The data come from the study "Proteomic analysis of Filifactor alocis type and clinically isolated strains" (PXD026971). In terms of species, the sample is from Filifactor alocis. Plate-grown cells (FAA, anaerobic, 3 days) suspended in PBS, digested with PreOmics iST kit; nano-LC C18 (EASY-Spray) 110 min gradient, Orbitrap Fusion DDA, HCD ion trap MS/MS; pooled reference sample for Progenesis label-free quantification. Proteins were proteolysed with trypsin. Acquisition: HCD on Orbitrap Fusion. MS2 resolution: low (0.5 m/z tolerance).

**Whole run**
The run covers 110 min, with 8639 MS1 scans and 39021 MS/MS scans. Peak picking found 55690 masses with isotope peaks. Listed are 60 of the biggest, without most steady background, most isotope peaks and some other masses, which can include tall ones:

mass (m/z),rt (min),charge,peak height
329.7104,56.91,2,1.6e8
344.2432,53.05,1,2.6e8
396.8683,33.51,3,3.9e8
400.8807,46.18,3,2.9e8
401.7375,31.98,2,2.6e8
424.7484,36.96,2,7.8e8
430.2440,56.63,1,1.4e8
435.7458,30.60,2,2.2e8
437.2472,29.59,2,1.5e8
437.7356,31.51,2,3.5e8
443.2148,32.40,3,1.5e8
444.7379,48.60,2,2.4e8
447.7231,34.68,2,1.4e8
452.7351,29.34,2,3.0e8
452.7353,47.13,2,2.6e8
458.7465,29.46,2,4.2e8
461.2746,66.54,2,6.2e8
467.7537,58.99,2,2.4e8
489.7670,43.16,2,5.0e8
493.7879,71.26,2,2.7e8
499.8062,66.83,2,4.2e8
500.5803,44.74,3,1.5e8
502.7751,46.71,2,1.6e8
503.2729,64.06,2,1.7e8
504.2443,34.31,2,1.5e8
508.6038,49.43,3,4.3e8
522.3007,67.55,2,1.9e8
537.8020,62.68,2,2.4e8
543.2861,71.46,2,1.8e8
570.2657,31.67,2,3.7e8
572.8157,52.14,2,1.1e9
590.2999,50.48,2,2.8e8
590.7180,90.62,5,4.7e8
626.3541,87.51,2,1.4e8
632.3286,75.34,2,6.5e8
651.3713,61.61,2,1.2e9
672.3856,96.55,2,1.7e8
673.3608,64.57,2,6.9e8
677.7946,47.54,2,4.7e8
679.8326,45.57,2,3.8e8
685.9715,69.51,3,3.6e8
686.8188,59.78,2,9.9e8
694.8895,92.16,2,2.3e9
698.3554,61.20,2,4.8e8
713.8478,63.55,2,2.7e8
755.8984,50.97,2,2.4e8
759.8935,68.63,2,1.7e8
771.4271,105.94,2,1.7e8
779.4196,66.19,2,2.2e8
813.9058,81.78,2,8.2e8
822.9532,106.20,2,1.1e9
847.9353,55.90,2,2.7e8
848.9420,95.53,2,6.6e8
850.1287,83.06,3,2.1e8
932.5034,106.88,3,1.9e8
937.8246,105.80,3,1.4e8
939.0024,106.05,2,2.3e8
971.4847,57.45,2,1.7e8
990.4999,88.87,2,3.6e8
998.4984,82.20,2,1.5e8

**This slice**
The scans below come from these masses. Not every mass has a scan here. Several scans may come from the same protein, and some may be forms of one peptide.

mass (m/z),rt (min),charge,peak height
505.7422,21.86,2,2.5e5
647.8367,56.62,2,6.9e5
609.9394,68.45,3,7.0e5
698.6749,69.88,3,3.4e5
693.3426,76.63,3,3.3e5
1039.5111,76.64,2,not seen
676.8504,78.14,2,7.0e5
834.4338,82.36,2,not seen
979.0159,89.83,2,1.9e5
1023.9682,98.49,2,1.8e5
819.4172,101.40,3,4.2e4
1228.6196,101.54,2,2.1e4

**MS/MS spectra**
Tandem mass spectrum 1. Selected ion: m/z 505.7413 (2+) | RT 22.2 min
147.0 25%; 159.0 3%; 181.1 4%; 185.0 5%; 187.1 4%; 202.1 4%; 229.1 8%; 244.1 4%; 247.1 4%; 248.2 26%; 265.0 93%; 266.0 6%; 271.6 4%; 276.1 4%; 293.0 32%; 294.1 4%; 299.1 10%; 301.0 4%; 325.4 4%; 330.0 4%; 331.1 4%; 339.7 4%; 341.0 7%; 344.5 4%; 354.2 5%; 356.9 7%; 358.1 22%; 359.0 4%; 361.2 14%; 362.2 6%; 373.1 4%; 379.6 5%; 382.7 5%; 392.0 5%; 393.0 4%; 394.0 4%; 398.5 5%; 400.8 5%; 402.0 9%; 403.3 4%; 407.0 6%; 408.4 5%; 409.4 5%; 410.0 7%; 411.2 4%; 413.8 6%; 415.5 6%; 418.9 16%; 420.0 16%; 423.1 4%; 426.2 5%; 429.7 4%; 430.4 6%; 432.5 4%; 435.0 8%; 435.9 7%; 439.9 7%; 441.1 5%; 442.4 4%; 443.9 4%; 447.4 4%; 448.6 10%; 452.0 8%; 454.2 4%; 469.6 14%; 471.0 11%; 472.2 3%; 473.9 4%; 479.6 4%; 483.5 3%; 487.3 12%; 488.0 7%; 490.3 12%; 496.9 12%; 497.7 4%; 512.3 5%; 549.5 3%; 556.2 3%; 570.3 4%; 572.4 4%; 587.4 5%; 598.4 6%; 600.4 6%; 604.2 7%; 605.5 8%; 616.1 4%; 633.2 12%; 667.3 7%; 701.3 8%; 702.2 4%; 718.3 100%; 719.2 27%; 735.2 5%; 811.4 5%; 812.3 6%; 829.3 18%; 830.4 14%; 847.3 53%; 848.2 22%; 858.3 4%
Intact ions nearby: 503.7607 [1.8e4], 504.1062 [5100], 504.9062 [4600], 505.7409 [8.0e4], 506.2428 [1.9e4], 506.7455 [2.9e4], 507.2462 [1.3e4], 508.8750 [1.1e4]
Marked peaks: 147.0 [y1 +K]; 248.2 [y2 +T]; 361.2 [y3 +I]; 490.3 [y4 +E]; 604.2 [y5 +N]; 718.3 [y6 +N]; 847.3 [y7 +E]; 293.0 [b2 +YE]; 407.0 [b3 +N]; 701.3 [y6-NH3]; 829.3 [y7-H2O]; 633.2 [b5-NH3]; 265.0 [a2]; 496.9 [prec-H2O++]; 702.2 [y6-NH3 isotope]; 719.2 [y6 isotope]; 848.2 [y7 isotope]
Possible identities: {"YENNEITK": "99%"}
Protein: DNA-binding helix-turn-helix protein (HMPREF0389_01058, D6GQT3)

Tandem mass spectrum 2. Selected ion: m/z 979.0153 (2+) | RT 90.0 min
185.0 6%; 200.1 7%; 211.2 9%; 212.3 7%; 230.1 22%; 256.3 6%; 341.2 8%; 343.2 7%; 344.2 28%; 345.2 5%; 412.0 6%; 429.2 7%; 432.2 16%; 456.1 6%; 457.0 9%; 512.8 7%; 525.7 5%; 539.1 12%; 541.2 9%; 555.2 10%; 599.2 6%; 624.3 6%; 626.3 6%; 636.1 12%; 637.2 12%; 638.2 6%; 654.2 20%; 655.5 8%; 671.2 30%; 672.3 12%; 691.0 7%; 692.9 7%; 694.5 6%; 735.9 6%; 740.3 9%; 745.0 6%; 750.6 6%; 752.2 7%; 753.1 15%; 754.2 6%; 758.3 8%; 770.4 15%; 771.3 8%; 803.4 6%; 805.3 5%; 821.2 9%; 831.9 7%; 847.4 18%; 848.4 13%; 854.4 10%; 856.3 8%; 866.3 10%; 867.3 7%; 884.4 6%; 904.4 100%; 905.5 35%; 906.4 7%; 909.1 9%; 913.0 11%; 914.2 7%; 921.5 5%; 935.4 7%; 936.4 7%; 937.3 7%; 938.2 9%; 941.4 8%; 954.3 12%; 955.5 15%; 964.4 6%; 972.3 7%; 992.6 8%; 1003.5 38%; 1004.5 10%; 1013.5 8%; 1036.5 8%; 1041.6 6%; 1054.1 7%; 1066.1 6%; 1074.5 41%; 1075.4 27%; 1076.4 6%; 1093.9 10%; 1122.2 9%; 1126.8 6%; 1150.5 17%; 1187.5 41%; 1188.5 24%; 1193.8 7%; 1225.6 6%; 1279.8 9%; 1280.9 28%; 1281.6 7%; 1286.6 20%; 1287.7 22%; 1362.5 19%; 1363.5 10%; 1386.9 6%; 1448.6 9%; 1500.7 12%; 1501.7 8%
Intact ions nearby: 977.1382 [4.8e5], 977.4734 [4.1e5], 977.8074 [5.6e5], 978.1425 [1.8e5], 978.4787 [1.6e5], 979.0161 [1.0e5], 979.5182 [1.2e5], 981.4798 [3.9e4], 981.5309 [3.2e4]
Marked peaks: 432.2 [y4]; 847.4 [y9]; 904.4 [y10 +G]; 1003.5 [y11 +V]; 1074.5 [y12 +A]; 1187.5 [y13 +L]; 1286.6 [y14 +V]; 1500.7 [y16 +DV]; 921.5 [y19++ +NNI]; 230.1 [b2 +DN]; 457.0 [b4 +NI]; 671.2 [b6 +DV]; 770.4 [b7 +V]; 954.3 [b9 +LA]; 555.2 [b5-NH3]; 654.2 [b6-NH3]; 866.3 [b8-NH3]; 936.4 [b9-H2O]; 1036.5 [b10-NH3]; 1150.5 [b12-NH3]; 429.2 [a4]; 672.3 [b6 isotope]; 771.3 [b7 isotope]; 867.3 [b8-NH3 isotope]; 905.5 [y10 isotope]; 1004.5 [y11 isotope]; 1075.4 [y12 isotope]; 1188.5 [y13 isotope]; 1501.7 [y16 isotope]
Possible identities: {"DNNIDVVLAVGGGSTIDAVK": "99%"}
Protein: Alcohol dehydrogenase, iron-dependent (HMPREF0389_01593, D6GU03)

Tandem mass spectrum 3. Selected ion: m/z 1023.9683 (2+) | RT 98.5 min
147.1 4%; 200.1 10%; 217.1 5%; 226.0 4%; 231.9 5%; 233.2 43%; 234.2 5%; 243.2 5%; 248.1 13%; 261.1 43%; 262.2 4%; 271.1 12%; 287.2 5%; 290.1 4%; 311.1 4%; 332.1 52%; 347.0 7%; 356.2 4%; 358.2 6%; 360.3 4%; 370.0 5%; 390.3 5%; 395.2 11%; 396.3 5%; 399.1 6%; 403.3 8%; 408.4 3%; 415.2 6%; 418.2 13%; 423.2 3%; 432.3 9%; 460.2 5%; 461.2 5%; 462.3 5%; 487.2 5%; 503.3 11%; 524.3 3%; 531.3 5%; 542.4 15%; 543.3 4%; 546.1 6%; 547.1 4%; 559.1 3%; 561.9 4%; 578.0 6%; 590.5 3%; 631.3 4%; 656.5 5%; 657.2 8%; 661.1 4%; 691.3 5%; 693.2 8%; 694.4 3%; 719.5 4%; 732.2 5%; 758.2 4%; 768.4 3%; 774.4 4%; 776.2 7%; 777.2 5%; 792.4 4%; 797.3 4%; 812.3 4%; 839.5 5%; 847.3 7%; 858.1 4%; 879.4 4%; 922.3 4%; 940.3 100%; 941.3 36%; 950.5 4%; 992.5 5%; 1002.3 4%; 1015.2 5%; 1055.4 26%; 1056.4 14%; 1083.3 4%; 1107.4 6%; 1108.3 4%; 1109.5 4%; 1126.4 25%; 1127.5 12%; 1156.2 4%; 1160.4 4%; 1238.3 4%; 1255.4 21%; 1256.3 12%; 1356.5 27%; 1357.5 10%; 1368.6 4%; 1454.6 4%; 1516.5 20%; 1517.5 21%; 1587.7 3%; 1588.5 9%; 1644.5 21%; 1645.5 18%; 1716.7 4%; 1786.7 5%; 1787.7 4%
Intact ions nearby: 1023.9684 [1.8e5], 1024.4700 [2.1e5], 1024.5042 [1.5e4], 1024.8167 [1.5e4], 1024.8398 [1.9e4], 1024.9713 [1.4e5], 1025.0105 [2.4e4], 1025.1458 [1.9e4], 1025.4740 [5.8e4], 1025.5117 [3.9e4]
Marked peaks: 147.1 [y1 +K]; 248.1 [y2 +T]; 395.2 [y3 +F]; 542.4 [y4 +F]; 657.2 [y5 +D]; 940.3 [y7 +PW]; 1055.4 [y8 +D]; 1126.4 [y9 +A]; 1255.4 [y10 +E]; 1356.5 [y11 +T]; 1516.5 [y12 +C[Carbamidomethyl]]; 1587.7 [y13 +A]; 1644.5 [y14 +G]; 1786.7 [y16 +AA]; 950.5 [y17++ +I]; 261.1 [b2 +FI]; 332.1 [b3 +A]; 403.3 [b4 +A]; 460.2 [b5 +G]; 531.3 [b6 +A]; 691.3 [b7 +C[Carbamidomethyl]]; 792.4 [b8 +T]; 992.5 [b10 +EA]; 1107.4 [b11 +D]; 922.3 [y7-H2O]; 243.2 [b2-H2O]; 774.4 [b8-H2O]; 233.2 [a2]; 432.3 [a5]; 503.3 [a6]; 543.3 [y4 isotope]; 941.3 [y7 isotope]; 1056.4 [y8 isotope]; 1127.5 [y9 isotope]; 1256.3 [y10 isotope]; 1357.5 [y11 isotope]; 1517.5 [y12 isotope]; 1645.5 [y14 isotope]; 1787.7 [y16 isotope]
Possible identities: {"FIAAGAC[Carbamidomethyl]TEADPWDFFTK": "99%"}
Protein: Alcohol dehydrogenase, iron-dependent (HMPREF0389_01593, D6GU03)

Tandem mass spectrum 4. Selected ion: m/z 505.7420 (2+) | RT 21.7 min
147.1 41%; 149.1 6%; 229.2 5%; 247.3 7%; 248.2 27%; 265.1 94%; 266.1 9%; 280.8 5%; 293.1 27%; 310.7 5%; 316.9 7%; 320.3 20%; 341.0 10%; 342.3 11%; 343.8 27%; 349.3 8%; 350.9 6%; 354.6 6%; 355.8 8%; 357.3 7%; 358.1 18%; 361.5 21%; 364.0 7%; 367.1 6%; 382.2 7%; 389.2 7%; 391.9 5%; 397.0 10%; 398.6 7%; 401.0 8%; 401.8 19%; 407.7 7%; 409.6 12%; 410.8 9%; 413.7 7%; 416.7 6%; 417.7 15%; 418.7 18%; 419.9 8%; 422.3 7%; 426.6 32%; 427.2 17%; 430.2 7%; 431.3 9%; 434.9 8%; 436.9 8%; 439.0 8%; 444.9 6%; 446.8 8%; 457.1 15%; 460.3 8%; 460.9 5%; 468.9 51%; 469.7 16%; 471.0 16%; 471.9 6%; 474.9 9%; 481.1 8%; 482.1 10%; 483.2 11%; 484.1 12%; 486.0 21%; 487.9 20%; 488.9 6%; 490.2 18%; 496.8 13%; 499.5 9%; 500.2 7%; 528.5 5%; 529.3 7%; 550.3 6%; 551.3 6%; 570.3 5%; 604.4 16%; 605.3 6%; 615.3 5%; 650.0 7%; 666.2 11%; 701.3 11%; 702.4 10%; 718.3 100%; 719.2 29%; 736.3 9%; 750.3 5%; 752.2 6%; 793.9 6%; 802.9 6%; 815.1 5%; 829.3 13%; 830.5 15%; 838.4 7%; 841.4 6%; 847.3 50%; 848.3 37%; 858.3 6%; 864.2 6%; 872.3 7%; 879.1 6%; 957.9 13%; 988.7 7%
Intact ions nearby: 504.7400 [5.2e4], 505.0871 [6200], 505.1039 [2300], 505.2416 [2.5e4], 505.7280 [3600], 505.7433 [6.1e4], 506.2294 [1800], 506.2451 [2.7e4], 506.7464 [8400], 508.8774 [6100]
Same precursor as scan 1 and at about the same time. Shared peaks include scan 1's b2, y1, y2, y3, y4, y5, y6 and y7.
Marked peaks: 147.1 [y1 +K]; 248.2 [y2 +T]; 361.5 [y3 +I]; 490.2 [y4 +E]; 604.4 [y5 +N]; 718.3 [y6 +N]; 847.3 [y7 +E]; 293.1 [b2 +YE]; 389.2 [b3-H2O]; 265.1 [a2]; 496.8 [prec-H2O++]; 605.3 [y5 isotope]; 719.2 [y6 isotope]
Possible identities: {"YENNEITK": "99%"}
Protein: DNA-binding helix-turn-helix protein (HMPREF0389_01058, D6GQT3)

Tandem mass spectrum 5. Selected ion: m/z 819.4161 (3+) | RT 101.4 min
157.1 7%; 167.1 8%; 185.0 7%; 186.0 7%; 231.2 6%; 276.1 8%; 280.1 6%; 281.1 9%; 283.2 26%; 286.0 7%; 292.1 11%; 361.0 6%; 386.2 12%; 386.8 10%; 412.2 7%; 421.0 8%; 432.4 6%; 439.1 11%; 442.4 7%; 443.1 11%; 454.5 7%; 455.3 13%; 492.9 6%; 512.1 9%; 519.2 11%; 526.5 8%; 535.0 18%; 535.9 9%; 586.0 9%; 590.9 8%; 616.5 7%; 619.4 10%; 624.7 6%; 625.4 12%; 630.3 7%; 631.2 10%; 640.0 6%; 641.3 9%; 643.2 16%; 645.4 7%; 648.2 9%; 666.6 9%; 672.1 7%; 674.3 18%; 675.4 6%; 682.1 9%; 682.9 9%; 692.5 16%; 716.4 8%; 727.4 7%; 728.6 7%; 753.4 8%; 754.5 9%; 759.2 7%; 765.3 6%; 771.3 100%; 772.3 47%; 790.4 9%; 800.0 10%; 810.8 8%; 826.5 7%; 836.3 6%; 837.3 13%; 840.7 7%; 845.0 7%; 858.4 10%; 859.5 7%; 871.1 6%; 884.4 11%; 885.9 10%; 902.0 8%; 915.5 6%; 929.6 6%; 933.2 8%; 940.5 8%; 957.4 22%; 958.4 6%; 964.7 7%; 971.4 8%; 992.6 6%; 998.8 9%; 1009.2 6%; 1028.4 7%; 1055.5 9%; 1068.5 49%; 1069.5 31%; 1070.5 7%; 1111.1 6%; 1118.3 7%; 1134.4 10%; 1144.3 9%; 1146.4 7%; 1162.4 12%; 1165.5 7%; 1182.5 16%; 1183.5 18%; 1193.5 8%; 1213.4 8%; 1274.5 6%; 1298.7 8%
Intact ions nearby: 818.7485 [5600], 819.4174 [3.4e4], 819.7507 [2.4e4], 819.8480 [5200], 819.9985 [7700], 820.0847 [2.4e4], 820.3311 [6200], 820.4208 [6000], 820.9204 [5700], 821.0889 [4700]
Marked peaks: 674.3 [y6]; 771.3 [y7 +P]; 386.2 [y7++]; 884.4 [y8 +L]; 971.4 [y9 +S]; 1068.5 [y10 +P]; 1182.5 [y11 +N]; 648.2 [y12++ +I]; 800.0 [y15++ +VFG]; 439.1 [b3 +FYQ]; 643.2 [b5 +FG]; 858.4 [b7 +TN]; 957.4 [b8 +V]; 1274.5 [b11 +FGI]; 753.4 [y7-H2O]; 1165.5 [y11-NH3]; 675.4 [y6 isotope]; 772.3 [y7 isotope]; 859.5 [b7 isotope]; 958.4 [b8 isotope]; 1069.5 [y10 isotope]
Possible identities: {"FYQFGTNVFGINPSLPPMEVAK": "99%"}
Protein: Alcohol dehydrogenase, iron-dependent (HMPREF0389_01593, D6GU03)

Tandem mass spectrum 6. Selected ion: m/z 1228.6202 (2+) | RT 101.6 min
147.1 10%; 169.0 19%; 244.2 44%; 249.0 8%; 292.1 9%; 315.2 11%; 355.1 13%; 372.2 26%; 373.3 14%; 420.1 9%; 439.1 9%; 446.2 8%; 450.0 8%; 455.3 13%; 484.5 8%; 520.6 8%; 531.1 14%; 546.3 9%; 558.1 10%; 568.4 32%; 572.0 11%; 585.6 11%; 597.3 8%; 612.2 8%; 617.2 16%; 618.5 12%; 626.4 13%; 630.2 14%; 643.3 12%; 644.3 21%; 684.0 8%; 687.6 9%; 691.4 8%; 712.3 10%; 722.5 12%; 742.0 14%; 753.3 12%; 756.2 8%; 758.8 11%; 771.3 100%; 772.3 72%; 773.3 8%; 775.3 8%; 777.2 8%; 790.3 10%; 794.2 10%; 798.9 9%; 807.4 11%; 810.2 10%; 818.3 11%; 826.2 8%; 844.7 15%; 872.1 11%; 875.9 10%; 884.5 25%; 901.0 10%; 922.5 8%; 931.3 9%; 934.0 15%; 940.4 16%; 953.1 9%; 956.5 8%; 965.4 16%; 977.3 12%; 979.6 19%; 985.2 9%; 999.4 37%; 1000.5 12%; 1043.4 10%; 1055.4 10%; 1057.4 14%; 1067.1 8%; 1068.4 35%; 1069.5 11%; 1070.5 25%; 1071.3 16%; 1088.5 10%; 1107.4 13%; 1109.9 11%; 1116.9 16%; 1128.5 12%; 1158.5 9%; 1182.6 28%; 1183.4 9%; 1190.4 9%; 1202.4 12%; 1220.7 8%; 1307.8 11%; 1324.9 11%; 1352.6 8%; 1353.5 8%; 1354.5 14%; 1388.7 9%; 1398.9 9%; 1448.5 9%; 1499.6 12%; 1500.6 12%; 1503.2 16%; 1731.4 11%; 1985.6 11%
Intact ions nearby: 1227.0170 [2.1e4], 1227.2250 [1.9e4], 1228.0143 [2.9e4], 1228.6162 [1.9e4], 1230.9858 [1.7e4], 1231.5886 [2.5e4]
The same neutral mass as scan 5, at another charge and at about the same time. Shared peaks include scan 5's b3, b5, y7, y8, y10 and y11.
Marked peaks: 147.1 [y1 +K]; 446.2 [y4 +EVA]; 771.3 [y7 +PPM]; 884.5 [y8 +L]; 1068.4 [y10 +PS]; 1182.6 [y11 +N]; 1352.6 [y13 +GI]; 1499.6 [y14 +F]; 439.1 [b3 +FYQ]; 643.3 [b5 +FG]; 1388.7 [b12]; 753.3 [y7-H2O]; 568.4 [b4-H2O]; 940.4 [b8-NH3]; 558.1 [a4]; 1069.5 [y10 isotope]; 1183.4 [y11 isotope]; 1353.5 [y13 isotope]; 1500.6 [y14 isotope]
Possible identities: {"FYQFGTNVFGINPSLPPMEVAK": "90%"}
Protein: Alcohol dehydrogenase, iron-dependent (HMPREF0389_01593, D6GU03)

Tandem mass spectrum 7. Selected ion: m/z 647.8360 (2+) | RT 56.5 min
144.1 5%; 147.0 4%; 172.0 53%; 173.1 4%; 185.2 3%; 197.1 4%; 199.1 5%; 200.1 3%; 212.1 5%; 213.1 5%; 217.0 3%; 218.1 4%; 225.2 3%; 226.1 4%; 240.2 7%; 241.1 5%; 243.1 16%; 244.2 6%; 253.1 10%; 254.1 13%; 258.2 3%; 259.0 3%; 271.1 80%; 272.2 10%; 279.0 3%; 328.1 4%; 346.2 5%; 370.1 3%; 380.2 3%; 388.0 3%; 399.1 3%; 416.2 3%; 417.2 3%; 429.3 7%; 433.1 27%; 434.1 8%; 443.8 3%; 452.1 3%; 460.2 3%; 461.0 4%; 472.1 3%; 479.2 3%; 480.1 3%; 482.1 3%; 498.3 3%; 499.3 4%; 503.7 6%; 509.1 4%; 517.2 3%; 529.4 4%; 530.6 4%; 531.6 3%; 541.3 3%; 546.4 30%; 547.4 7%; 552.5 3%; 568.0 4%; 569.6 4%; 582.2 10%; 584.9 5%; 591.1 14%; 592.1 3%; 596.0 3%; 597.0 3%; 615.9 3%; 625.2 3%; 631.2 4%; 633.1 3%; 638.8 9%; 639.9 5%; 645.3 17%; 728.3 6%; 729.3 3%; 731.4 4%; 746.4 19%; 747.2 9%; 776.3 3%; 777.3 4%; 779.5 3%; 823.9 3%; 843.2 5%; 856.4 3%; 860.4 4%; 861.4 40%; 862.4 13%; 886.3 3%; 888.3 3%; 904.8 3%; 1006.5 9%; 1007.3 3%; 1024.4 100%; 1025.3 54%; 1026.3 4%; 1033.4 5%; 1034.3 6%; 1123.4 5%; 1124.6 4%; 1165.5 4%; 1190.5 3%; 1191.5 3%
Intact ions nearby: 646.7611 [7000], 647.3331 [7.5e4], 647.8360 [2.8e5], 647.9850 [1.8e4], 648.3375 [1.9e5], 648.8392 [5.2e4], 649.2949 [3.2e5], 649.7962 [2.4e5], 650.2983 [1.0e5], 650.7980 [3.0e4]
Marked peaks: 147.0 [y1 +K]; 218.1 [y2 +A]; 346.2 [y3 +Q]; 433.1 [y4 +S]; 546.4 [y5 +I]; 645.3 [y6 +V]; 746.4 [y7 +T]; 861.4 [y8 +D]; 1024.4 [y9 +Y]; 591.1 [y11++ +GV]; 172.0 [b2 +NG]; 271.1 [b3 +V]; 434.1 [b4 +Y]; 862.4 [b8]; 728.3 [y7-H2O]; 1006.5 [y9-H2O]; 253.1 [b3-H2O]; 254.1 [b3-NH3]; 633.1 [b6-NH3]; 243.1 [a3]; 582.2 [y11-H2O++ or y11-NH3++]; 638.8 [prec-H2O++]; 547.4 [y5 isotope]; 747.2 [y7 isotope]; 1007.3 [y9-H2O isotope]; 1025.3 [y9 isotope]
Possible identities: {"NGVYDTVISQAK": "99%"}
Protein: Alcohol dehydrogenase, iron-dependent (HMPREF0389_01593, D6GU03)

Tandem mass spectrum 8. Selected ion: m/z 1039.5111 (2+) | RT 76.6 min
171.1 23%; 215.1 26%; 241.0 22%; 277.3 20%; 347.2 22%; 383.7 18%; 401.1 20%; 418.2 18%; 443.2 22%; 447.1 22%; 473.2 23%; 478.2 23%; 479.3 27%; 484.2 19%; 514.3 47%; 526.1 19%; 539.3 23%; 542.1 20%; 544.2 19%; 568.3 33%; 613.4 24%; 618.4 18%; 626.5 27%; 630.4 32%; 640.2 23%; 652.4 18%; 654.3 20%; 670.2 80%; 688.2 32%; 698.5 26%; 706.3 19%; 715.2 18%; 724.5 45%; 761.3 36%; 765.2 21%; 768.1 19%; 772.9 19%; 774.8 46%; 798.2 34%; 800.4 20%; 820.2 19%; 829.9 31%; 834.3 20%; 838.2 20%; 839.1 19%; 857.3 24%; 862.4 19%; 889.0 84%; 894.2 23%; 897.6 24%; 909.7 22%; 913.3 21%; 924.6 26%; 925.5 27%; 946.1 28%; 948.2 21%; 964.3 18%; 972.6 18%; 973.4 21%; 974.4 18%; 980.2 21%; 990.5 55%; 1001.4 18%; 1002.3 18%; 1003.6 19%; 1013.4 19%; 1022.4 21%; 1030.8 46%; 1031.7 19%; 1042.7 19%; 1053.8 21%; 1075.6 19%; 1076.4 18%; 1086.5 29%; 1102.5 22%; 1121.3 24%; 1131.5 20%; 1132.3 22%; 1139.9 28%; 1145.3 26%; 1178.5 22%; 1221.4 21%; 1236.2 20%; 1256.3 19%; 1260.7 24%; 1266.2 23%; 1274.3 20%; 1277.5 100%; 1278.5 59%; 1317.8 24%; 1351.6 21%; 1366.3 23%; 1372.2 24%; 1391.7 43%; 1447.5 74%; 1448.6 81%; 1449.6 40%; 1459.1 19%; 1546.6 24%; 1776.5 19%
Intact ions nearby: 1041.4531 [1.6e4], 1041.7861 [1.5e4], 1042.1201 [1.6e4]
Marked peaks: 347.2 [y3 +AEK]; 478.2 [y4 +M]; 706.3 [y6 +DI]; 990.5 [y8 +HF]; 1277.5 [y11 +GTE]; 1447.5 [y13 +GI]; 724.5 [y13++]; 1546.6 [y14 +V]; 889.0 [y16++ +TE]; 688.2 [b7]; 973.4 [y8-NH3]; 1102.5 [y9-NH3]; 630.4 [y11-H2O++]; 171.1 [b2-H2O]; 514.3 [b5-H2O]; 670.2 [b7-H2O]; 613.4 [b6-H2O or b12++]; 1030.8 [prec-H2O++]; 1278.5 [y11 isotope]; 1448.6 [y13 isotope]
Possible identities: {"STLTEVGIGTEHFDIMAEK": "99%"}
Protein: Alcohol dehydrogenase, iron-dependent (HMPREF0389_01593, D6GU03)

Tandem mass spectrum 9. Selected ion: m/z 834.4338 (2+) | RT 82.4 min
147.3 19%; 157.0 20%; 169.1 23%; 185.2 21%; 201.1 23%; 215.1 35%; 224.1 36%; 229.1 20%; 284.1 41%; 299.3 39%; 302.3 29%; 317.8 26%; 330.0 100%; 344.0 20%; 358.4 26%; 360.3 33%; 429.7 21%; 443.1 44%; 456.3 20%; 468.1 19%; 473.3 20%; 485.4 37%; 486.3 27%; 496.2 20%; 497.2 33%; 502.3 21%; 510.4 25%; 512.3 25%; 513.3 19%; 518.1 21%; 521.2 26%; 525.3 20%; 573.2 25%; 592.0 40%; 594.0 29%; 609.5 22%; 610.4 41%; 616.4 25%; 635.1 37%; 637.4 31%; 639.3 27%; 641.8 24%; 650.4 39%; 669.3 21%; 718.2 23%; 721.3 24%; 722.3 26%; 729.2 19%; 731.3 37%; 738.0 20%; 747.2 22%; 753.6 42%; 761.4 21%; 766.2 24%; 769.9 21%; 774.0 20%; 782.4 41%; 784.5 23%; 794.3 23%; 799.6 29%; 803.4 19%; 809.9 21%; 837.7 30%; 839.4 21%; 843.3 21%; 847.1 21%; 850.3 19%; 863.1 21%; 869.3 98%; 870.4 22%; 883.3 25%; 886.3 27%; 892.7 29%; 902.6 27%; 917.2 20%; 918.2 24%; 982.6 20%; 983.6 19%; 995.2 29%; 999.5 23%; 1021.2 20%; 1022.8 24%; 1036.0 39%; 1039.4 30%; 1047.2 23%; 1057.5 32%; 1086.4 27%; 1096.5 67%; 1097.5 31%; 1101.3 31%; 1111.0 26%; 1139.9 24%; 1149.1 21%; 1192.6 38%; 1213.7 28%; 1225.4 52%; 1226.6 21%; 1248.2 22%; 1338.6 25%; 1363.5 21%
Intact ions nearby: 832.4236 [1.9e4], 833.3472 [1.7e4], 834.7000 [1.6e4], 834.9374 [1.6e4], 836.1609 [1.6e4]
Marked peaks: 360.3 [y3 +VNK]; 497.2 [y4 +H]; 610.4 [y5 +L]; 782.4 [y7 +TA]; 869.3 [y8 +S]; 982.6 [y9 +I]; 1096.5 [y10 +N]; 1225.4 [y11 +E]; 1338.6 [y12 +L]; 330.0 [b3 +DDV]; 443.1 [b4 +L]; 886.3 [b8]; 669.3 [b6-NH3]; 870.4 [y8 isotope]; 1097.5 [y10 isotope]; 1226.6 [y11 isotope]
Possible identities: {"DDVLENISTALHVNK": "98%"}
Protein: DNA-binding helix-turn-helix protein (HMPREF0389_01058, D6GQT3)

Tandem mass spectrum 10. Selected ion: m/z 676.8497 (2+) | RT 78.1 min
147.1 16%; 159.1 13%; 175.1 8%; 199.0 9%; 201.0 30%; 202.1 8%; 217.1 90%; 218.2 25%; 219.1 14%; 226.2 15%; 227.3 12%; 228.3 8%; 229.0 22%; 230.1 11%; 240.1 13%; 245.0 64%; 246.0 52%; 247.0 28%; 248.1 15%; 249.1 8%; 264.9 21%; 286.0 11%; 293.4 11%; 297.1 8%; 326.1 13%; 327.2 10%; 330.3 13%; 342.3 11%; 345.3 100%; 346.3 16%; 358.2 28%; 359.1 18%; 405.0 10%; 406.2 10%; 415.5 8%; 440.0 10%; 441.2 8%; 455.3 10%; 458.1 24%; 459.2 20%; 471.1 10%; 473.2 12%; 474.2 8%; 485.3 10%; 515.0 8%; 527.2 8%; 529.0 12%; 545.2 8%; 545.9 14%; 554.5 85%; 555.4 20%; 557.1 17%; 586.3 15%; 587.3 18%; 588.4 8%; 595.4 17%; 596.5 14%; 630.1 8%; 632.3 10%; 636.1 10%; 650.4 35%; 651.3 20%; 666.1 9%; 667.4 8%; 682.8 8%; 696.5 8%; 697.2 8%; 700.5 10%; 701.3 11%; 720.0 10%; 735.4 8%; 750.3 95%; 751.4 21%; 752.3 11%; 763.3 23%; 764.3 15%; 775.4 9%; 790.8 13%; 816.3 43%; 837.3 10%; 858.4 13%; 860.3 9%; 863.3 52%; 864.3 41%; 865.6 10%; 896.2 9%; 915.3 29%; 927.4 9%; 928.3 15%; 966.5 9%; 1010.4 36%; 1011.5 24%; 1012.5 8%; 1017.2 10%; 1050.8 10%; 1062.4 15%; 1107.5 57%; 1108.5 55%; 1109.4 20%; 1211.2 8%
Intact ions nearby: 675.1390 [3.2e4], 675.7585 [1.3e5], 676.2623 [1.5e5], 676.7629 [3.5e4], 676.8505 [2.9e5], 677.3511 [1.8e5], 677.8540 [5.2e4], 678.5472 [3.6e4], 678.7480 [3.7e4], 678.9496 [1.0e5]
Marked peaks: 147.1 [y1 +K]; 458.1 [y4 +IPT]; 587.3 [y5 +E]; 750.3 [y6 +Y]; 863.3 [y7 +I]; 1010.4 [y8 +F]; 1107.5 [y9 +P]; 554.5 [y9++]; 229.0 [b2-NH3]; 588.4 [y5 isotope]; 751.4 [y6 isotope]; 1011.5 [y8 isotope]
Possible identities: {"MNPFIYEIPTK": "99%"}
Protein: Alcohol dehydrogenase, iron-dependent (HMPREF0389_01593, D6GU03)

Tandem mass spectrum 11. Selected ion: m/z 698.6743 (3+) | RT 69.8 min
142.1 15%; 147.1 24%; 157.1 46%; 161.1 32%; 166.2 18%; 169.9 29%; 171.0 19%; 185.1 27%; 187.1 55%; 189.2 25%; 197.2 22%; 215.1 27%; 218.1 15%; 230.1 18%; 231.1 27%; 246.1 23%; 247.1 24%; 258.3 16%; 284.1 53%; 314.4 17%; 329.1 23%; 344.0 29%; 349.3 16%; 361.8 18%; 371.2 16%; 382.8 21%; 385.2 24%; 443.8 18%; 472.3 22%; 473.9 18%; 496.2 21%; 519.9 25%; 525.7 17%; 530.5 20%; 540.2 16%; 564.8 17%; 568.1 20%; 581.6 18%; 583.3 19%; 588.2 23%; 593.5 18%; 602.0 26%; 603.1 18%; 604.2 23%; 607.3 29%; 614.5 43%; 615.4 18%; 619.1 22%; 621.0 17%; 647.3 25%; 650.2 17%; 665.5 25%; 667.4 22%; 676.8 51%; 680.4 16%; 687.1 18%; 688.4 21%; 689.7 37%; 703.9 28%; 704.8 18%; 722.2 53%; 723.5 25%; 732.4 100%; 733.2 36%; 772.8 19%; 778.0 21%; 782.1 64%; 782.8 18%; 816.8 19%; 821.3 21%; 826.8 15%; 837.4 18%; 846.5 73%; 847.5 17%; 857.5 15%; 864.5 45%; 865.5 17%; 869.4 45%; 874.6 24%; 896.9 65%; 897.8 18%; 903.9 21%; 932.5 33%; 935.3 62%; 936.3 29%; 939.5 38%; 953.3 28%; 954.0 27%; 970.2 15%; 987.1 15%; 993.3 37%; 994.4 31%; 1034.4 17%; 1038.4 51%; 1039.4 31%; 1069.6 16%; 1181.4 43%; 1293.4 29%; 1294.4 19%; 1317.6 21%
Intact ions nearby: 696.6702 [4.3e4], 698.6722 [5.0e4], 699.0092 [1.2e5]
Compared with scan 8, the neutral mass is about 15.99 Da heavier. Recurring here: that scan's b7. Shifted by that mass, divided by the ion's charge: scan 8's y6 to 722.2, y11 to 1293.4, y13++ to 732.4, y16++ to 896.9.
Marked peaks: 147.1 [y1 +K]; 607.3 [y5]; 722.2 [y6 +D]; 361.8 [y6++]; 869.4 [y7 +F]; 568.1 [y9++ +EH]; 1293.4 [y11 +GT]; 647.3 [y11++]; 703.9 [y12++ +I]; 732.4 [y13++ +G]; 782.1 [y14++ +V]; 846.5 [y15++ +E]; 896.9 [y16++ +T]; 189.2 [b2 +ST]; 688.4 [b7]; 687.1 [b13++]; 874.6 [b16++ +DIM[Oxidation]]; 329.1 [y3-H2O]; 284.1 [b3-H2O]; 385.2 [b4-H2O]; 161.1 [a2]; 1294.4 [y11 isotope]
Possible identities: {"STLTEVGIGTEHFDIM[Oxidation]AEK": "99%"}
Protein: Alcohol dehydrogenase, iron-dependent (HMPREF0389_01593, D6GU03)

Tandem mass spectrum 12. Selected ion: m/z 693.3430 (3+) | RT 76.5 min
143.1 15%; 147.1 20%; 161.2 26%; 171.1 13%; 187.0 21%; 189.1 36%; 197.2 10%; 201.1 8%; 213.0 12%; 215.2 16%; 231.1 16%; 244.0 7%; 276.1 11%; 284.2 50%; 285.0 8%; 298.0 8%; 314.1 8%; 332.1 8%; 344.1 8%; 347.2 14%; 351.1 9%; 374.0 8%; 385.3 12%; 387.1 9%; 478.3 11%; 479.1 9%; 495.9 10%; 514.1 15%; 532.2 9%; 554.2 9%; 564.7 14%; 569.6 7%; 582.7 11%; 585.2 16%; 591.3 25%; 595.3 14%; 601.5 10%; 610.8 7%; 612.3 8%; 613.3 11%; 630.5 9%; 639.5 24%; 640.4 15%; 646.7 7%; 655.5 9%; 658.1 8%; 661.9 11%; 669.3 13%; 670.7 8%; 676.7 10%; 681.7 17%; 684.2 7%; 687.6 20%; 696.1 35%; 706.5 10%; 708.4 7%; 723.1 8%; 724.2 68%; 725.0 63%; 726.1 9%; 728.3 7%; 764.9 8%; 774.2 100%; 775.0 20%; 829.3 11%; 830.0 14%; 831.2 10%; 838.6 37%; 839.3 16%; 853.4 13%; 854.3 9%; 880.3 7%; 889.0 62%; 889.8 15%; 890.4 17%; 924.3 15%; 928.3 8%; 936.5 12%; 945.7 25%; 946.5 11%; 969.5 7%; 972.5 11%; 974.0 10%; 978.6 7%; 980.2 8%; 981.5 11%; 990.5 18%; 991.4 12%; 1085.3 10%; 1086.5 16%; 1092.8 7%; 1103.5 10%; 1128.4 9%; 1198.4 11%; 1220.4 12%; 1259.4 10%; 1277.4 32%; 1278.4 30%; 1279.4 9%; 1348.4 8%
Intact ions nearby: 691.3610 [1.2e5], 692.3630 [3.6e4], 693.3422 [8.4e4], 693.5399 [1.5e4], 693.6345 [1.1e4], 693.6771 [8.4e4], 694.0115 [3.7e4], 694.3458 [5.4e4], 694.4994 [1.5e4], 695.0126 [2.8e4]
Same neutral mass as scan 8, in a different charge state and at about the same time. Recurring here: scan 8's y3, y4, y8, y11, y13++ and y16++.
Marked peaks: 147.1 [y1 +K]; 276.1 [y2 +E]; 347.2 [y3 +A]; 478.3 [y4 +M]; 591.3 [y5 +I]; 853.4 [y7 +FD]; 990.5 [y8 +H]; 495.9 [y8++]; 374.0 [y9+++ +E]; 610.8 [y10++ +T]; 1277.4 [y11 +G]; 639.5 [y11++]; 696.1 [y12++ +I]; 724.2 [y13++ +G]; 774.2 [y14++ +V]; 838.6 [y15++ +E]; 889.0 [y16++ +T]; 945.7 [y17++ +L]; 189.1 [b2 +ST]; 532.2 [b5 +LTE]; 764.9 [y14-H2O++]; 284.2 [b3-H2O]; 161.2 [a2]; 613.3 [b12++ or b6-H2O]; 854.3 [y7 isotope]; 991.4 [y8 isotope]; 1278.4 [y11 isotope]
Possible identities: {"STLTEVGIGTEHFDIMAEK": "99%"}
Protein: Alcohol dehydrogenase, iron-dependent (HMPREF0389_01593, D6GU03)

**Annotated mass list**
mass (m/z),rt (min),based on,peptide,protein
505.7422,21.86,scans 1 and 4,YENNEITK,DNA-binding helix-turn-helix protein (D6GQT3)
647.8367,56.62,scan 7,NGVYDTVISQAK,"Alcohol dehydrogenase, iron-dependent (D6GU03)"
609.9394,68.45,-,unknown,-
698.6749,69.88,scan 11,STLTEVGIGTEHFDIM[Oxidation]AEK,"Alcohol dehydrogenase, iron-dependent (D6GU03)"
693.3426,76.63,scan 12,STLTEVGIGTEHFDIMAEK,"Alcohol dehydrogenase, iron-dependent (D6GU03)"
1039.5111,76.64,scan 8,STLTEVGIGTEHFDIMAEK,"Alcohol dehydrogenase, iron-dependent (D6GU03)"
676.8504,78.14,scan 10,MNPFIYEIPTK,"Alcohol dehydrogenase, iron-dependent (D6GU03)"
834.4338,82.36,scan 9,DDVLENISTALHVNK,DNA-binding helix-turn-helix protein (D6GQT3)
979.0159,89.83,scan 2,DNNIDVVLAVGGGSTIDAVK,"Alcohol dehydrogenase, iron-dependent (D6GU03)"
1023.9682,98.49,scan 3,FIAAGAC[Carbamidomethyl]TEADPWDFFTK,"Alcohol dehydrogenase, iron-dependent (D6GU03)"
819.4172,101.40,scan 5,FYQFGTNVFGINPSLPPMEVAK,"Alcohol dehydrogenase, iron-dependent (D6GU03)"
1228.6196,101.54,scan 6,FYQFGTNVFGINPSLPPMEVAK,"Alcohol dehydrogenase, iron-dependent (D6GU03)"

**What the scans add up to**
- Scans 1, 4 and 9: 2 peptides of DNA-binding helix-turn-helix protein (HMPREF0389_01058, D6GQT3). These scans cover residues 44-58 and 129-136 of its 178 residues.
- Scans 2, 3, 5, 6, 7, 8, 10, 11 and 12: 6 peptides of Alcohol dehydrogenase, iron-dependent (HMPREF0389_01593, D6GU03). These scans cover residues 1-11, 45-56, 86-123, 305-326 and 344-362 of its 388 residues.